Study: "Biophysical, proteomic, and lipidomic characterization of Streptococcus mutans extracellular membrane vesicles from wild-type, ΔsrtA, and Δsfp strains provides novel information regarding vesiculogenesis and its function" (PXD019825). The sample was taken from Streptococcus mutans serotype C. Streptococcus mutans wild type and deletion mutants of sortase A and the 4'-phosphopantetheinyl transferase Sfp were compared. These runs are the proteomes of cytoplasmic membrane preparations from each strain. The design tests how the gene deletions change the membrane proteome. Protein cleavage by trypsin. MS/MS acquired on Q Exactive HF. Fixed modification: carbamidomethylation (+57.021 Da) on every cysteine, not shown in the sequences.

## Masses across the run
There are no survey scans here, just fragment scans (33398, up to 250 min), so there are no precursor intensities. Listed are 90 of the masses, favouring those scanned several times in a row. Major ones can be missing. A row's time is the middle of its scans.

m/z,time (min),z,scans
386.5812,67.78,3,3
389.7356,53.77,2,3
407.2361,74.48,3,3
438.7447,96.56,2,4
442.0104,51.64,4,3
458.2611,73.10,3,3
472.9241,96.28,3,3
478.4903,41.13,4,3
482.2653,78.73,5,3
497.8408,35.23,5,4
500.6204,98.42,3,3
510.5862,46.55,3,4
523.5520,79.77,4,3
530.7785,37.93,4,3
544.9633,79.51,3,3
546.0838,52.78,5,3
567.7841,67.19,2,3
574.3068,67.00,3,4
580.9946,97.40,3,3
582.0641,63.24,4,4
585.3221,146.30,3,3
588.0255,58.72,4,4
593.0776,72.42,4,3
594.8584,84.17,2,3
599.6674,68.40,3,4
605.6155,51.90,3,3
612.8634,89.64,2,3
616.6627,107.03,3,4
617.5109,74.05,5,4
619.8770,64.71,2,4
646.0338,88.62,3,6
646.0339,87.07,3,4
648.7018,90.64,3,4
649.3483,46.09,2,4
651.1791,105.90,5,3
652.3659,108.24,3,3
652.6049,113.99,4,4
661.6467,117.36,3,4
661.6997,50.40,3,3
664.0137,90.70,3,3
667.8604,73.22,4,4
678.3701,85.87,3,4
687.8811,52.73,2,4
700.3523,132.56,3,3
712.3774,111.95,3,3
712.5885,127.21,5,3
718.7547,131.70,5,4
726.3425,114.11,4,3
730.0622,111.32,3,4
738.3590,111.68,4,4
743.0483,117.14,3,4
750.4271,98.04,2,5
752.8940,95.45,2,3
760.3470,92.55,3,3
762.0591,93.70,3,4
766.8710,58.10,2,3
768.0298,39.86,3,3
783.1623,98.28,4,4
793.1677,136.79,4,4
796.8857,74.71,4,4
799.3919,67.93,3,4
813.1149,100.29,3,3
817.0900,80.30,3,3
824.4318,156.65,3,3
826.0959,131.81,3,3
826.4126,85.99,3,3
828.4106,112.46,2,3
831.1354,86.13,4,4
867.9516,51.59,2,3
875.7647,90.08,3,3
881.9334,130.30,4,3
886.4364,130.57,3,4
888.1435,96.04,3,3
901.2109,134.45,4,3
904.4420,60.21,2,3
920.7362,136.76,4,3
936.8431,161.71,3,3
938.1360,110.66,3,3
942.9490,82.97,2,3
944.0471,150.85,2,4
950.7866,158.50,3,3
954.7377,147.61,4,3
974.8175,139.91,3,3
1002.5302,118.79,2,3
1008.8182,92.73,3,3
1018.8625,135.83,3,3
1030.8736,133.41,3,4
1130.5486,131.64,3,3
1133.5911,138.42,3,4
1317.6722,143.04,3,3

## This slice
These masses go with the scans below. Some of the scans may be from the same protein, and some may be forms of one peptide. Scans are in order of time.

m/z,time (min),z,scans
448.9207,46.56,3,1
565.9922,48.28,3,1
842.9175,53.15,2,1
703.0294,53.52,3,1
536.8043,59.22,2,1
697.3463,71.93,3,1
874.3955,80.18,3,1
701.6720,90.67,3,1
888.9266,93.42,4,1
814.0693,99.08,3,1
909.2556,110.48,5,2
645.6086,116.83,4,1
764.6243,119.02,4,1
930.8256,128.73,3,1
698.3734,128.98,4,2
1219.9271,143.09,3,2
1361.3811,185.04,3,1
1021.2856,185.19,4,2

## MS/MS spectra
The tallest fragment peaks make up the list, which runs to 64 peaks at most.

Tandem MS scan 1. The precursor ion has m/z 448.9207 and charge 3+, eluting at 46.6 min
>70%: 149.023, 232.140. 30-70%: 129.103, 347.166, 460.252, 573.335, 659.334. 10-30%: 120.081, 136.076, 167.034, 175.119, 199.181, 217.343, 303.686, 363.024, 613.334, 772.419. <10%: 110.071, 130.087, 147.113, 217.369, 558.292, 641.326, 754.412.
Explained peaks:
* 175.119 = y1
* 232.140 = y2
* 347.166 = y3
* 460.252 = y4
* 558.292 = b6
* 573.335 = y5
* 641.326 = b7-H2O
* 659.334 = b7
* 754.412 = b8-H2O
* 772.419 = b8
Proposed peptide: SGKLGDTLLIDGR - confident, 99%
Source protein: PaaI family thioesterase (IGS65_004140, A0AAX1K4K6)

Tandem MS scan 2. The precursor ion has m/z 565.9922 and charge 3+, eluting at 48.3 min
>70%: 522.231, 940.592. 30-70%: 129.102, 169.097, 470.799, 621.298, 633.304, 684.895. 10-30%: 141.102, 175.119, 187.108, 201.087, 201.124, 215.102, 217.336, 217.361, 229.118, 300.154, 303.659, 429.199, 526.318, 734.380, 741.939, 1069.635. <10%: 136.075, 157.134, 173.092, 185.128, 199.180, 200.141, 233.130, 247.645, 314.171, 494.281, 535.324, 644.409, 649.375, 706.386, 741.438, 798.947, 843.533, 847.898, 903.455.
Explained peaks:
* 175.119 = y1
* 187.108 = a2
* 215.102 = b2
* 300.154 = internal DLA
* 314.171 = internal LAE
* 429.199 = internal DLAE
* 470.799 = y8^2
* 526.318 = y9-H2O^2
* 535.324 = y9^2
* 644.409 = y5
* 649.375 = y11^2
* 684.895 = y12^2
* 741.438 = y13^2
* 798.947 = y14^2
* 843.533 = y7
* 940.592 = y8
* 1069.635 = y9
Proposed peptide: VDLAEVEPAKEIVKR - confident, 99%
Source protein: Glutamate synthase large subunit (gltB, A0AAX1K0V6)

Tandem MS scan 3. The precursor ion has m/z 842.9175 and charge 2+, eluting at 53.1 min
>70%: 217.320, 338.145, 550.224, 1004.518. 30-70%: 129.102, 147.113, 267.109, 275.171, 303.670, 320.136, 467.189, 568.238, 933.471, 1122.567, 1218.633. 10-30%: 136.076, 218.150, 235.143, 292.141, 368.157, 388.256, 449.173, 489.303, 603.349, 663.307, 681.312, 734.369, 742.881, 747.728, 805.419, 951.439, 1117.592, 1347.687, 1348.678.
Explained peaks:
* 129.102 = y1-H2O
* 147.113 = y1
* 218.150 = y2
* 267.109 = internal HE
* 275.171 = y3
* 320.136 = b3-H2O
* 338.145 = b3
* 368.157 = internal HET
* 388.256 = y4
* 449.173 = b4-H2O
* 467.189 = b4
* 489.303 = y5
* 550.224 = b5-H2O
* 568.238 = b5
* 603.349 = y6
* 663.307 = b6-H2O
* 681.312 = b6
* 734.369 = y14-NH3^2
* 742.881 = y14^2
* 805.419 = y8
* 933.471 = y9
* 951.439 = b9
* 1004.518 = y10
* 1117.592 = y11
* 1218.633 = y12
* 1347.687 = y13
Proposed peptide: EAHETIAQAMNTIGAK - confident, 99%
Source protein: Glutamate synthase large subunit (gltB, A0AAX1K0V6)

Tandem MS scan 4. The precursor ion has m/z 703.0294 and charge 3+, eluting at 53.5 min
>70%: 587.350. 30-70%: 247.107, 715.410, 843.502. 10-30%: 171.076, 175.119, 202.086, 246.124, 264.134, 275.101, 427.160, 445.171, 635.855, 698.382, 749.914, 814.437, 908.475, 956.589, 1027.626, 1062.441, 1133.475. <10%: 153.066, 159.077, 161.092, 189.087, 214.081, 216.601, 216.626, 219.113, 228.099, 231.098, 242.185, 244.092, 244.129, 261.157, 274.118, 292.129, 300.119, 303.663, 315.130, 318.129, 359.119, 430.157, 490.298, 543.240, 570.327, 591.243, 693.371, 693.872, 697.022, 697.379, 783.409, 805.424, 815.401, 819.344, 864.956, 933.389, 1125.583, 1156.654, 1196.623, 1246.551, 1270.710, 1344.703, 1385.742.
Explained peaks:
* 161.092 = internal ST-CO
* 171.076 = internal ST-H2O
* 175.119 = y1
* 189.087 = internal ST
* 231.098 = internal TE
* 242.185 = internal LK
* 244.092 = internal NE
* 264.134 = a2
* 274.118 = b2-H2O
* 275.101 = b2-NH3
* 292.129 = b2
* 300.119 = internal STE-H2O
* 315.130 = internal NEA
* 318.129 = internal STE
* 359.119 = internal DNE
* 430.157 = internal DNEA
* 490.298 = y4
* 570.327 = y5-NH3
* 587.350 = y5
* 591.243 = b5-H2O
* 635.855 = y11^2
* 693.371 = y12^2
* 693.872 = y12^2 iso1
* 697.022 = p-H2O^3
* 698.382 = y6-NH3
* 715.410 = y6
* 749.914 = y13^2
* 805.424 = y14-H2O^2
* 814.437 = y14^2
* 819.344 = b7-H2O
* 843.502 = y7
* 864.956 = y15^2
* 908.475 = y16^2
* 933.389 = b8-H2O
* 956.589 = y8
* 1027.626 = y9
* 1062.441 = b9-H2O
* 1133.475 = b10-H2O
* 1246.551 = b11-H2O
* 1270.710 = y11
* 1385.742 = y12
Proposed peptide: QYSTELDNEALKQPTTLR - confident, 99%
Source protein: Glutamate synthase large subunit (gltB, A0AAX1K0V6)

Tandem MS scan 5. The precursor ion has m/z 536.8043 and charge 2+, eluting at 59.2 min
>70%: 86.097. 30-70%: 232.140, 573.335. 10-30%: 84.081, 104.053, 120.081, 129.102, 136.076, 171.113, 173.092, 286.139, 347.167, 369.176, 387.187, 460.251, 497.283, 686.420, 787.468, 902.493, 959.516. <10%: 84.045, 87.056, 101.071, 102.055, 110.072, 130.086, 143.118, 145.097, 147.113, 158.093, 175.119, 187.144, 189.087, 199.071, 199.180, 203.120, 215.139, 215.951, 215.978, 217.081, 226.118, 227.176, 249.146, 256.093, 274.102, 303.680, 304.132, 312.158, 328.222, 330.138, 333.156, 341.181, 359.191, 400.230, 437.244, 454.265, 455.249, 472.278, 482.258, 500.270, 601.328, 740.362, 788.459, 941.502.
Compared with scan 1, this peptide measures about 272.15 Da lighter. Recurring here: scan 1's y1, y2, y3, y4 and y5. Shifted by that mass: that scan's b6 to 286.139 (b3 here), b7 to 387.187 (b4 here), b8 to 500.270 (b5 here).
Explained peaks:
* 86.097 = L/I immonium
* 143.118 = a2
* 158.093 = y1-NH3
* 171.113 = b2
* 175.119 = y1
* 187.144 = internal TL-CO
* 189.087 = internal DT-CO
* 199.071 = internal DT-H2O
* 199.180 = internal LL-CO
* 215.139 = internal TL
* 217.081 = internal DT
* 227.176 = internal LL
* 232.140 = y2
* 256.093 = internal GDT-H2O
* 274.102 = internal GDT
* 286.139 = b3
* 328.222 = internal TLL
* 330.138 = y3-NH3
* 347.167 = y3
* 359.191 = a4
* 369.176 = b4-H2O
* 387.187 = b4
* 460.251 = y4
* 472.278 = a5
* 482.258 = b5-H2O
* 500.270 = b5
* 573.335 = y5
* 686.420 = y6
* 787.468 = y7
* 902.493 = y8
* 941.502 = y9-H2O
* 959.516 = y9
Proposed peptide: LGDTLLIDGR - confident, 99%
Source protein: PaaI family thioesterase (IGS65_004140, A0AAX1K4K6)

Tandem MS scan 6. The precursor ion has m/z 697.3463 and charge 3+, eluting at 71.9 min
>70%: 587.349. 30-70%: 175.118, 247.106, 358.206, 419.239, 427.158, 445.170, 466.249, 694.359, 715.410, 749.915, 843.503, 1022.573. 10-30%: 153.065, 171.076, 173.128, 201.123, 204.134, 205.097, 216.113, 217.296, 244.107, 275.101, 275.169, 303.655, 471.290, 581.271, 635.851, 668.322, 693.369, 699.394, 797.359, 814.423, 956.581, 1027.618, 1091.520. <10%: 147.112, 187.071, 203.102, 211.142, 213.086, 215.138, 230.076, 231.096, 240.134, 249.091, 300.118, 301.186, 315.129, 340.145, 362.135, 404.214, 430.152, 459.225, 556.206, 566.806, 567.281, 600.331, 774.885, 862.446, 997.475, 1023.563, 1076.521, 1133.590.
Compared with scan 4, the neutral mass is about 17.05 Da lighter. The peaks in common include that scan's y6, y7, y8, y9, y11^2, y12^2, y13^2 and y14^2.
Explained peaks:
* 175.118 = y1
* 203.102 = internal TT
* 213.086 = internal TE-H2O
* 215.138 = internal TL
* 230.076 = internal DN
* 231.096 = internal TE
* 247.106 = a2
* 275.101 = b2
* 315.129 = internal NEA
* 358.206 = y6^2
* 362.135 = b3
* 430.152 = internal DNEA
* 445.170 = b4-H2O
* 587.349 = y5
* 635.851 = y11^2
* 693.369 = y12^2
* 715.410 = y6
* 749.915 = y13^2
* 814.423 = y14^2
* 843.503 = y7
* 956.581 = y8
* 1027.618 = y9
Proposed peptide: (pyro)-QYSTELDNEALKQPTTLR - probable, 90%
Source protein: Glutamate synthase large subunit (gltB, A0AAX1K0V6)

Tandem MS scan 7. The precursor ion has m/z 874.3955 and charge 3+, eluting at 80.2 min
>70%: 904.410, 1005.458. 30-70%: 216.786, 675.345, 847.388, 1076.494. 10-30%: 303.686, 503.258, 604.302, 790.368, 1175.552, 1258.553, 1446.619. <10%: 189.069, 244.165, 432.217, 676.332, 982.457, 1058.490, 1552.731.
Explained peaks:
* 189.069 = b2
* 432.217 = y3
* 503.258 = y4
* 604.302 = y5
* 675.345 = y6
* 790.368 = y7
* 847.388 = y8
* 904.410 = y9
* 1005.458 = y10
* 1058.490 = y11-H2O
* 1076.494 = y11
* 1175.552 = y12
* 1446.619 = b13
* 1552.731 = y15
Proposed peptide: GMSGDELELHTFEVATGGDATAQER - confident, 99%
Source protein: Glutamate synthase large subunit (gltB, A0AAX1K0V6)

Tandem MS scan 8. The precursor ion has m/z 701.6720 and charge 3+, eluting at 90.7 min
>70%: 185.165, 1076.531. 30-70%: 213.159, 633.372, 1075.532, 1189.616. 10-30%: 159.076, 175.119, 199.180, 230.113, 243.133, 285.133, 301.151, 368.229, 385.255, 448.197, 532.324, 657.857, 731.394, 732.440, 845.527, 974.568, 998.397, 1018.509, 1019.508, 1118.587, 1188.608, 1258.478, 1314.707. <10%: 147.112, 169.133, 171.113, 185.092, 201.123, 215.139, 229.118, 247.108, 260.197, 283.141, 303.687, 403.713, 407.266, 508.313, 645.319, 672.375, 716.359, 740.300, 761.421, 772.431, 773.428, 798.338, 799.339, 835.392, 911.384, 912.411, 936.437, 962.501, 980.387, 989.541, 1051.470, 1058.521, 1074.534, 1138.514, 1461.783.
Explained peaks:
* 175.119 = y1
* 285.133 = b2
* 368.229 = y3-NH3
* 385.255 = y3
* 448.197 = b3
* 532.324 = y4
* 633.372 = y5
* 732.440 = y6
* 740.300 = b5
* 845.527 = y7
* 974.568 = y8
* 980.387 = b8-H2O
* 998.397 = b8
* 1258.478 = b10
Proposed peptide: FHYYEGNSMELVTFPIR - confident, 99%
Source protein: Purine nucleoside phosphorylase (IGS65_002175, A0AAX1K3F8)
Further peaks fit a co-eluting peptide: TGAAIEVFPVEDLNMIQKK (3+, m/z 701.71): y1 147.112, b2 159.076, b3 230.113, b4 301.151, y8 989.541, y9 1118.587, y11 1314.707, y12 1461.783

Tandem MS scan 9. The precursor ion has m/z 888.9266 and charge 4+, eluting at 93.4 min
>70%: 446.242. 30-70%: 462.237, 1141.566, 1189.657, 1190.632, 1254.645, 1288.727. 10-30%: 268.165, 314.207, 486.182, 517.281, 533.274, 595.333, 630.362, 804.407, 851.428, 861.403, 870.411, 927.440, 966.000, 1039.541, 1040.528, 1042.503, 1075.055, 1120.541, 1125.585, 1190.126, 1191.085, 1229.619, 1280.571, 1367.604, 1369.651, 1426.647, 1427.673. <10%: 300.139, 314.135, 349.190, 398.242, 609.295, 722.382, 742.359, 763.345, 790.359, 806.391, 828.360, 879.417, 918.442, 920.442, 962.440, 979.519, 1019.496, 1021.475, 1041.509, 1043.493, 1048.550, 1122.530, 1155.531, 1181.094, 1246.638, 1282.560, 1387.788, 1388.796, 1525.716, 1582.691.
Explained peaks: no assignments
Proposed peptide: unassigned

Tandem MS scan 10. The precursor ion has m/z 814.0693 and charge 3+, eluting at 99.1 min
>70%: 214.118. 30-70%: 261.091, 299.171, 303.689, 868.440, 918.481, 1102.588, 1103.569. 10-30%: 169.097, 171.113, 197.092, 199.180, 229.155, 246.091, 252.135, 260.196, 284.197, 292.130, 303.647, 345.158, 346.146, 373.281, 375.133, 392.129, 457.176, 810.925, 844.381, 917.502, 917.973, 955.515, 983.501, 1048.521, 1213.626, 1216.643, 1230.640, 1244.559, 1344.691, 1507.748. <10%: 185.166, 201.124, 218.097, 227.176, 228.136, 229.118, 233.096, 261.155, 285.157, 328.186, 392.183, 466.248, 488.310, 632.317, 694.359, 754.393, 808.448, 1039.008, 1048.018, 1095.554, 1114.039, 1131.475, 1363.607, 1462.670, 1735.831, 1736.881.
Explained peaks:
* 171.113 = internal IG
* 197.092 = b2-NH3
* 199.180 = internal IL-CO
* 201.124 = internal DL-CO
* 214.118 = b2
* 218.097 = internal NM-CO
* 227.176 = internal IL
* 229.118 = internal DL
* 233.096 = internal ME-CO
* 246.091 = internal NM
* 260.196 = y2
* 261.091 = internal ME
* 292.130 = internal YQ
* 299.171 = internal QIG
* 328.186 = internal VDL
* 345.158 = b3
* 373.281 = y3
* 375.133 = internal NME
* 392.129 = internal MEM
* 392.183 = internal DLY
* 457.176 = b4-NH3
* 488.310 = y4
* 754.393 = y13^2
* 810.925 = y14^2
* 868.440 = y15^2
* 917.502 = y8
* 917.973 = y16^2
* 918.481 = y16^2 iso1
* 983.501 = y17^2
* 1039.008 = y18-H2O^2
* 1048.018 = y18^2
* 1048.521 = y18^2 iso1
* 1103.569 = y10
* 1216.643 = y11
* 1344.691 = y12
* 1507.748 = y13
Proposed peptide: VNMEMVDLYQIGETRGDDILK isolated at M+1 - confident, 99%
Source protein: Glutamate synthase large subunit (gltB, A0AAX1K0V6)

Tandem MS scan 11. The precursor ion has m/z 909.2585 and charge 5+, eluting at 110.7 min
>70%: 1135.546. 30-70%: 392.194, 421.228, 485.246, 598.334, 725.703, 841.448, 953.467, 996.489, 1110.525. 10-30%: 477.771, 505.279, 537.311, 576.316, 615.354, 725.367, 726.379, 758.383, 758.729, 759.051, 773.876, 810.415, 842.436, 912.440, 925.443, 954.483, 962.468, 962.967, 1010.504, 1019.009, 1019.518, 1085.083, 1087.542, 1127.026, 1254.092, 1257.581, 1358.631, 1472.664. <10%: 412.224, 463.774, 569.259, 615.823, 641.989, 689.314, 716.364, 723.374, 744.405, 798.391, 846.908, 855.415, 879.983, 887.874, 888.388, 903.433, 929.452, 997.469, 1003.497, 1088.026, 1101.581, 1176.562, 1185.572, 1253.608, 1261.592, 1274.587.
Explained peaks: no assignments
Proposed peptide: no reliable match

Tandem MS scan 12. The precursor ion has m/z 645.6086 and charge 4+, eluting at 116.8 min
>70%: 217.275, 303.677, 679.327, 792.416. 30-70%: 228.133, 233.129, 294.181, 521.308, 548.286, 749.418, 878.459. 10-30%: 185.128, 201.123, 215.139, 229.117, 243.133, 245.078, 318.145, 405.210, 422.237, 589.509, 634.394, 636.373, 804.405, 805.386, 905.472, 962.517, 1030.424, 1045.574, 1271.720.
Explained peaks:
* 228.133 = b2
* 294.181 = y2
* 318.145 = internal PYG
* 405.210 = y3-NH3
* 422.237 = y3
* 521.308 = y4
* 634.394 = y5
* 636.373 = b11^2
* 749.418 = y6
* 878.459 = y7
* 962.517 = y16^2
* 1271.720 = b11
Proposed peptide: INDKGKLELFLPYGLEDIVQFK - probable, 90%
Source protein: Nucleotidyltransferase family protein (SMU_301, Q8DVZ2)

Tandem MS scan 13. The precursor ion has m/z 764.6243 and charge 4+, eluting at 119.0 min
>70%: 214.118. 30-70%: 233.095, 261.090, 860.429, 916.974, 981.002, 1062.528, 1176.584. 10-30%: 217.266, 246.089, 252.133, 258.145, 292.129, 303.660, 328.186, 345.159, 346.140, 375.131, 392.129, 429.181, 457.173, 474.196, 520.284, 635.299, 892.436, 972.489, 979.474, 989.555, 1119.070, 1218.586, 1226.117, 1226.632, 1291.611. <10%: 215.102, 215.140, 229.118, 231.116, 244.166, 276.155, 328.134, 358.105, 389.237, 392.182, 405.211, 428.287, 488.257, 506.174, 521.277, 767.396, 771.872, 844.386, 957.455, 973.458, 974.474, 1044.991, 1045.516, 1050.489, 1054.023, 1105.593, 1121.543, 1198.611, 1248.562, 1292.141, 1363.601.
Explained peaks:
* 214.118 = b2
* 215.102 = internal VD
* 229.118 = internal DL
* 231.116 = internal MV
* 233.095 = internal ME-CO
* 246.089 = internal NM
* 252.133 = y4-NH3^2
* 258.145 = y2-H2O
* 261.090 = internal ME
* 276.155 = y2
* 292.129 = internal YQ
* 328.134 = b3-NH3
* 328.186 = internal VDL
* 345.159 = b3
* 346.140 = internal MVD
* 375.131 = internal NME
* 389.237 = y3
* 392.129 = internal MEM
* 392.182 = internal DLY
* 405.211 = internal LYQ
* 457.173 = b4-NH3
* 474.196 = b4
* 506.174 = internal NMEM
* 520.284 = y4
* 635.299 = y5
* 767.396 = y13^2
* 860.429 = y15^2
* 916.974 = y16^2
* 972.489 = y17-NH3^2
* 981.002 = y17^2
* 989.555 = y8
* 1054.023 = y18-NH3^2
* 1062.528 = y18^2
* 1119.070 = y19^2
* 1176.584 = y20^2
* 1226.117 = y21^2
Proposed peptide: VNMEMVDLYQIGETRGDDILKDMIEK - confident, 99%
Source protein: Glutamate synthase large subunit (gltB, A0AAX1K0V6)

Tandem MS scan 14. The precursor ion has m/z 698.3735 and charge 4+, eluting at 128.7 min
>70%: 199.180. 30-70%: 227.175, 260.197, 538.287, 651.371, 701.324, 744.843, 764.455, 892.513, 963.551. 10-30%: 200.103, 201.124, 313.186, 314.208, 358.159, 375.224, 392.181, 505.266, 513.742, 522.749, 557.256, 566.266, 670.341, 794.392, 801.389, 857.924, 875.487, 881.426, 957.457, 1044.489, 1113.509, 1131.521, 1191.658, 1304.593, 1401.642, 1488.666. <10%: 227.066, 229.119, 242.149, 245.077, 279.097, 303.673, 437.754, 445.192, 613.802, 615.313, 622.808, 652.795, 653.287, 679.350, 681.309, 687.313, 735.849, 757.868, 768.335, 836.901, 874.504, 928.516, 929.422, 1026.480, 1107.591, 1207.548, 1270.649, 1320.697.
Explained peaks:
* 199.180 = a2
* 200.103 = internal AQ
* 201.124 = internal IS
* 227.066 = internal ED-H2O
* 227.175 = b2
* 229.119 = internal DI
* 242.149 = internal QL
* 245.077 = internal ED
* 260.197 = y2
* 279.097 = internal YD
* 313.186 = internal LAQ
* 314.208 = b3
* 358.159 = internal IED
* 375.224 = y3
* 392.181 = internal DIY
* 437.754 = y7-H2O^2
* 445.192 = internal SIED
* 505.266 = internal LIYD
* 538.287 = y4
* 651.371 = y5
* 670.341 = b12-H2O^2
* 679.350 = b12^2
* 681.309 = internal PPPHHD
* 764.455 = y6
* 857.924 = b15^2
* 874.504 = y7-H2O
* 875.487 = y7-NH3
* 892.513 = y7
* 963.551 = y8
* 1107.591 = b10
* 1191.658 = y10
* 1270.649 = b11
* 1320.697 = y11
Proposed peptide: LISPPPHHDIYSIEDLAQLIYDLK - confident, 99%
Source protein: Glutamate synthase large subunit (gltB, A0AAX1K0V6)

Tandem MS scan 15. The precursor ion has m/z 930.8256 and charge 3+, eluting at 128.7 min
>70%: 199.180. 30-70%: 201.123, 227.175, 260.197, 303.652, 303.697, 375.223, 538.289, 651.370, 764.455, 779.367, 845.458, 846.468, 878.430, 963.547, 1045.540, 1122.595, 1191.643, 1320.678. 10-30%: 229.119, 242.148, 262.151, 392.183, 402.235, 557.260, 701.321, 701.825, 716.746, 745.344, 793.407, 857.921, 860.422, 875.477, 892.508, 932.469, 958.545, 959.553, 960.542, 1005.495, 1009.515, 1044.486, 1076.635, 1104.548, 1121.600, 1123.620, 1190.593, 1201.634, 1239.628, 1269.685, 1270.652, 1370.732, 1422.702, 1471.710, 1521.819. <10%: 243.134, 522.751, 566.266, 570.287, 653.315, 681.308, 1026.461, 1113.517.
The same neutral mass as scan 14, at another charge and at about the same time. Recurring here: that scan's y3, y4, y5, y6, y7, y8, y10 and y11.
Explained peaks:
* 199.180 = a2
* 201.123 = internal IS
* 227.175 = b2
* 229.119 = internal DI
* 242.148 = internal QL
* 243.134 = internal IE
* 260.197 = y2
* 375.223 = y3
* 392.183 = internal DIY
* 538.289 = y4
* 651.370 = y5
* 681.308 = internal PPPHHD
* 764.455 = y6
* 857.921 = b15^2
* 875.477 = y7-NH3
* 892.508 = y7
* 963.547 = y8
* 1005.495 = b18-NH3^2
* 1076.635 = y9
* 1190.593 = y20^2
* 1191.643 = y10
* 1270.652 = b11
* 1320.678 = y11
Proposed peptide: LISPPPHHDIYSIEDLAQLIYDLK - confident, 99%
Source protein: Glutamate synthase large subunit (gltB, A0AAX1K0V6)

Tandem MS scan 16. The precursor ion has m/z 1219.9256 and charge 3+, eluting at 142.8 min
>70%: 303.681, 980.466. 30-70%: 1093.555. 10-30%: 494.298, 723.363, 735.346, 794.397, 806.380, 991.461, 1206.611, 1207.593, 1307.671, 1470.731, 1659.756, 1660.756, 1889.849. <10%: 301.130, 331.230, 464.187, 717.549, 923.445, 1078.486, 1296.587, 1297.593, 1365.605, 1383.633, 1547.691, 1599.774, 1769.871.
Explained peaks:
* 301.130 = b2
* 331.230 = y3
* 464.187 = b3
* 494.298 = y4
* 723.363 = y6
* 735.346 = b6
* 794.397 = y7
* 806.380 = b7
* 923.445 = y8
* 980.466 = y9
* 991.461 = b9
* 1078.486 = b10
* 1093.555 = y10
* 1206.611 = y11
* 1296.587 = b12
* 1297.593 = b12 iso1
* 1307.671 = y12
* 1365.605 = b13-H2O
* 1383.633 = b13
* 1470.731 = y13
* 1599.774 = y14
* 1659.756 = b15
* 1769.871 = y16
Proposed peptide: YHYTGIAGQSFASYLTQGLEYTLIGEANDYIAK - confident, 99%
Source protein: Glutamate synthase large subunit (gltB, A0AAX1K0V6)

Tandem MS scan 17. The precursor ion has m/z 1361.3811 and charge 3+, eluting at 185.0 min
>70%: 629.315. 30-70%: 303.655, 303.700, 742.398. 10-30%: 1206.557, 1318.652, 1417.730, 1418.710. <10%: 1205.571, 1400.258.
Explained peaks:
* 629.315 = y5
* 742.398 = y6
* 1205.571 = y10
* 1318.652 = y11
* 1417.730 = y12
Proposed peptide: GVQKPEFGLILGSGLGELAEEIENALVLNYADIPNWGR - possible, 60%
Source protein: Purine nucleoside phosphorylase (IGS65_002175, A0AAX1K3F8), if the peptide is right

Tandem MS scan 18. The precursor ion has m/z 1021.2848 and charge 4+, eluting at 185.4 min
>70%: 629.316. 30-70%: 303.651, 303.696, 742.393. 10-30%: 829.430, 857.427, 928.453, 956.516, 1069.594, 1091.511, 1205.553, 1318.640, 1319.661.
Explained peaks:
* 629.316 = y5
* 742.393 = y6
* 857.427 = y7
* 928.453 = y8
* 956.516 = b9
* 1069.594 = b10
* 1091.511 = y9
* 1205.553 = y10
* 1318.640 = y11
Proposed peptide: GVQKPEFGLILGSGLGELAEEIENALVLNYADIPNWGR - possible, 60%
Source protein: Purine nucleoside phosphorylase (IGS65_002175, A0AAX1K3F8), if the peptide is right

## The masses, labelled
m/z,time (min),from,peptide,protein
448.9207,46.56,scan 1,SGKLGDTLLIDGR,PaaI family thioesterase (A0AAX1K4K6)
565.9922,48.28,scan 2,VDLAEVEPAKEIVKR,gltB
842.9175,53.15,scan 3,EAHETIAQAMNTIGAK,gltB
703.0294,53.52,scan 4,QYSTELDNEALKQPTTLR,gltB
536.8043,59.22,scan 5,LGDTLLIDGR,PaaI family thioesterase (A0AAX1K4K6)
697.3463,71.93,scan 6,(pyro)-QYSTELDNEALKQPTTLR,gltB
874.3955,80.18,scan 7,GMSGDELELHTFEVATGGDATAQER,gltB
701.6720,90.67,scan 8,FHYYEGNSMELVTFPIR,Purine nucleoside phosphorylase (A0AAX1K3F8)
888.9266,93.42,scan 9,unknown,-
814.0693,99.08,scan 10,VNMEMVDLYQIGETRGDDILK isolated at M+1,gltB
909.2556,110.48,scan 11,unknown,-
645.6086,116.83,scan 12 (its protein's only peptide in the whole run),INDKGKLELFLPYGLEDIVQFK,Nucleotidyltransferase family protein (Q8DVZ2) (rests on one peptide)
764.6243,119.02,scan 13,VNMEMVDLYQIGETRGDDILKDMIEK,gltB
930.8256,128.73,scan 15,LISPPPHHDIYSIEDLAQLIYDLK,gltB
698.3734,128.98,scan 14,LISPPPHHDIYSIEDLAQLIYDLK,gltB
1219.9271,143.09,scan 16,YHYTGIAGQSFASYLTQGLEYTLIGEANDYIAK,gltB
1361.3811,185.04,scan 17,GVQKPEFGLILGSGLGELAEEIENALVLNYADIPNWGR (uncertain),"Purine nucleoside phosphorylase (A0AAX1K3F8), if the peptide is right"
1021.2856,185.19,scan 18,GVQKPEFGLILGSGLGELAEEIENALVLNYADIPNWGR (uncertain),"Purine nucleoside phosphorylase (A0AAX1K3F8), if the peptide is right"

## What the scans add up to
- Scans 1 and 5: 2 peptides of PaaI family thioesterase (IGS65_004140, A0AAX1K4K6). These scans cover residues 78-90 of its 129 residues.
- Scans 2, 3, 4, 6, 7, 10, 13, 14, 15 and 16: 8 peptides of Glutamate synthase large subunit (gltB, A0AAX1K0V6). These scans cover residues 808-825, 837-851, 865-880, 964-987, 1260-1292, 1399-1424 and 1470-1494 of its 1505 residues.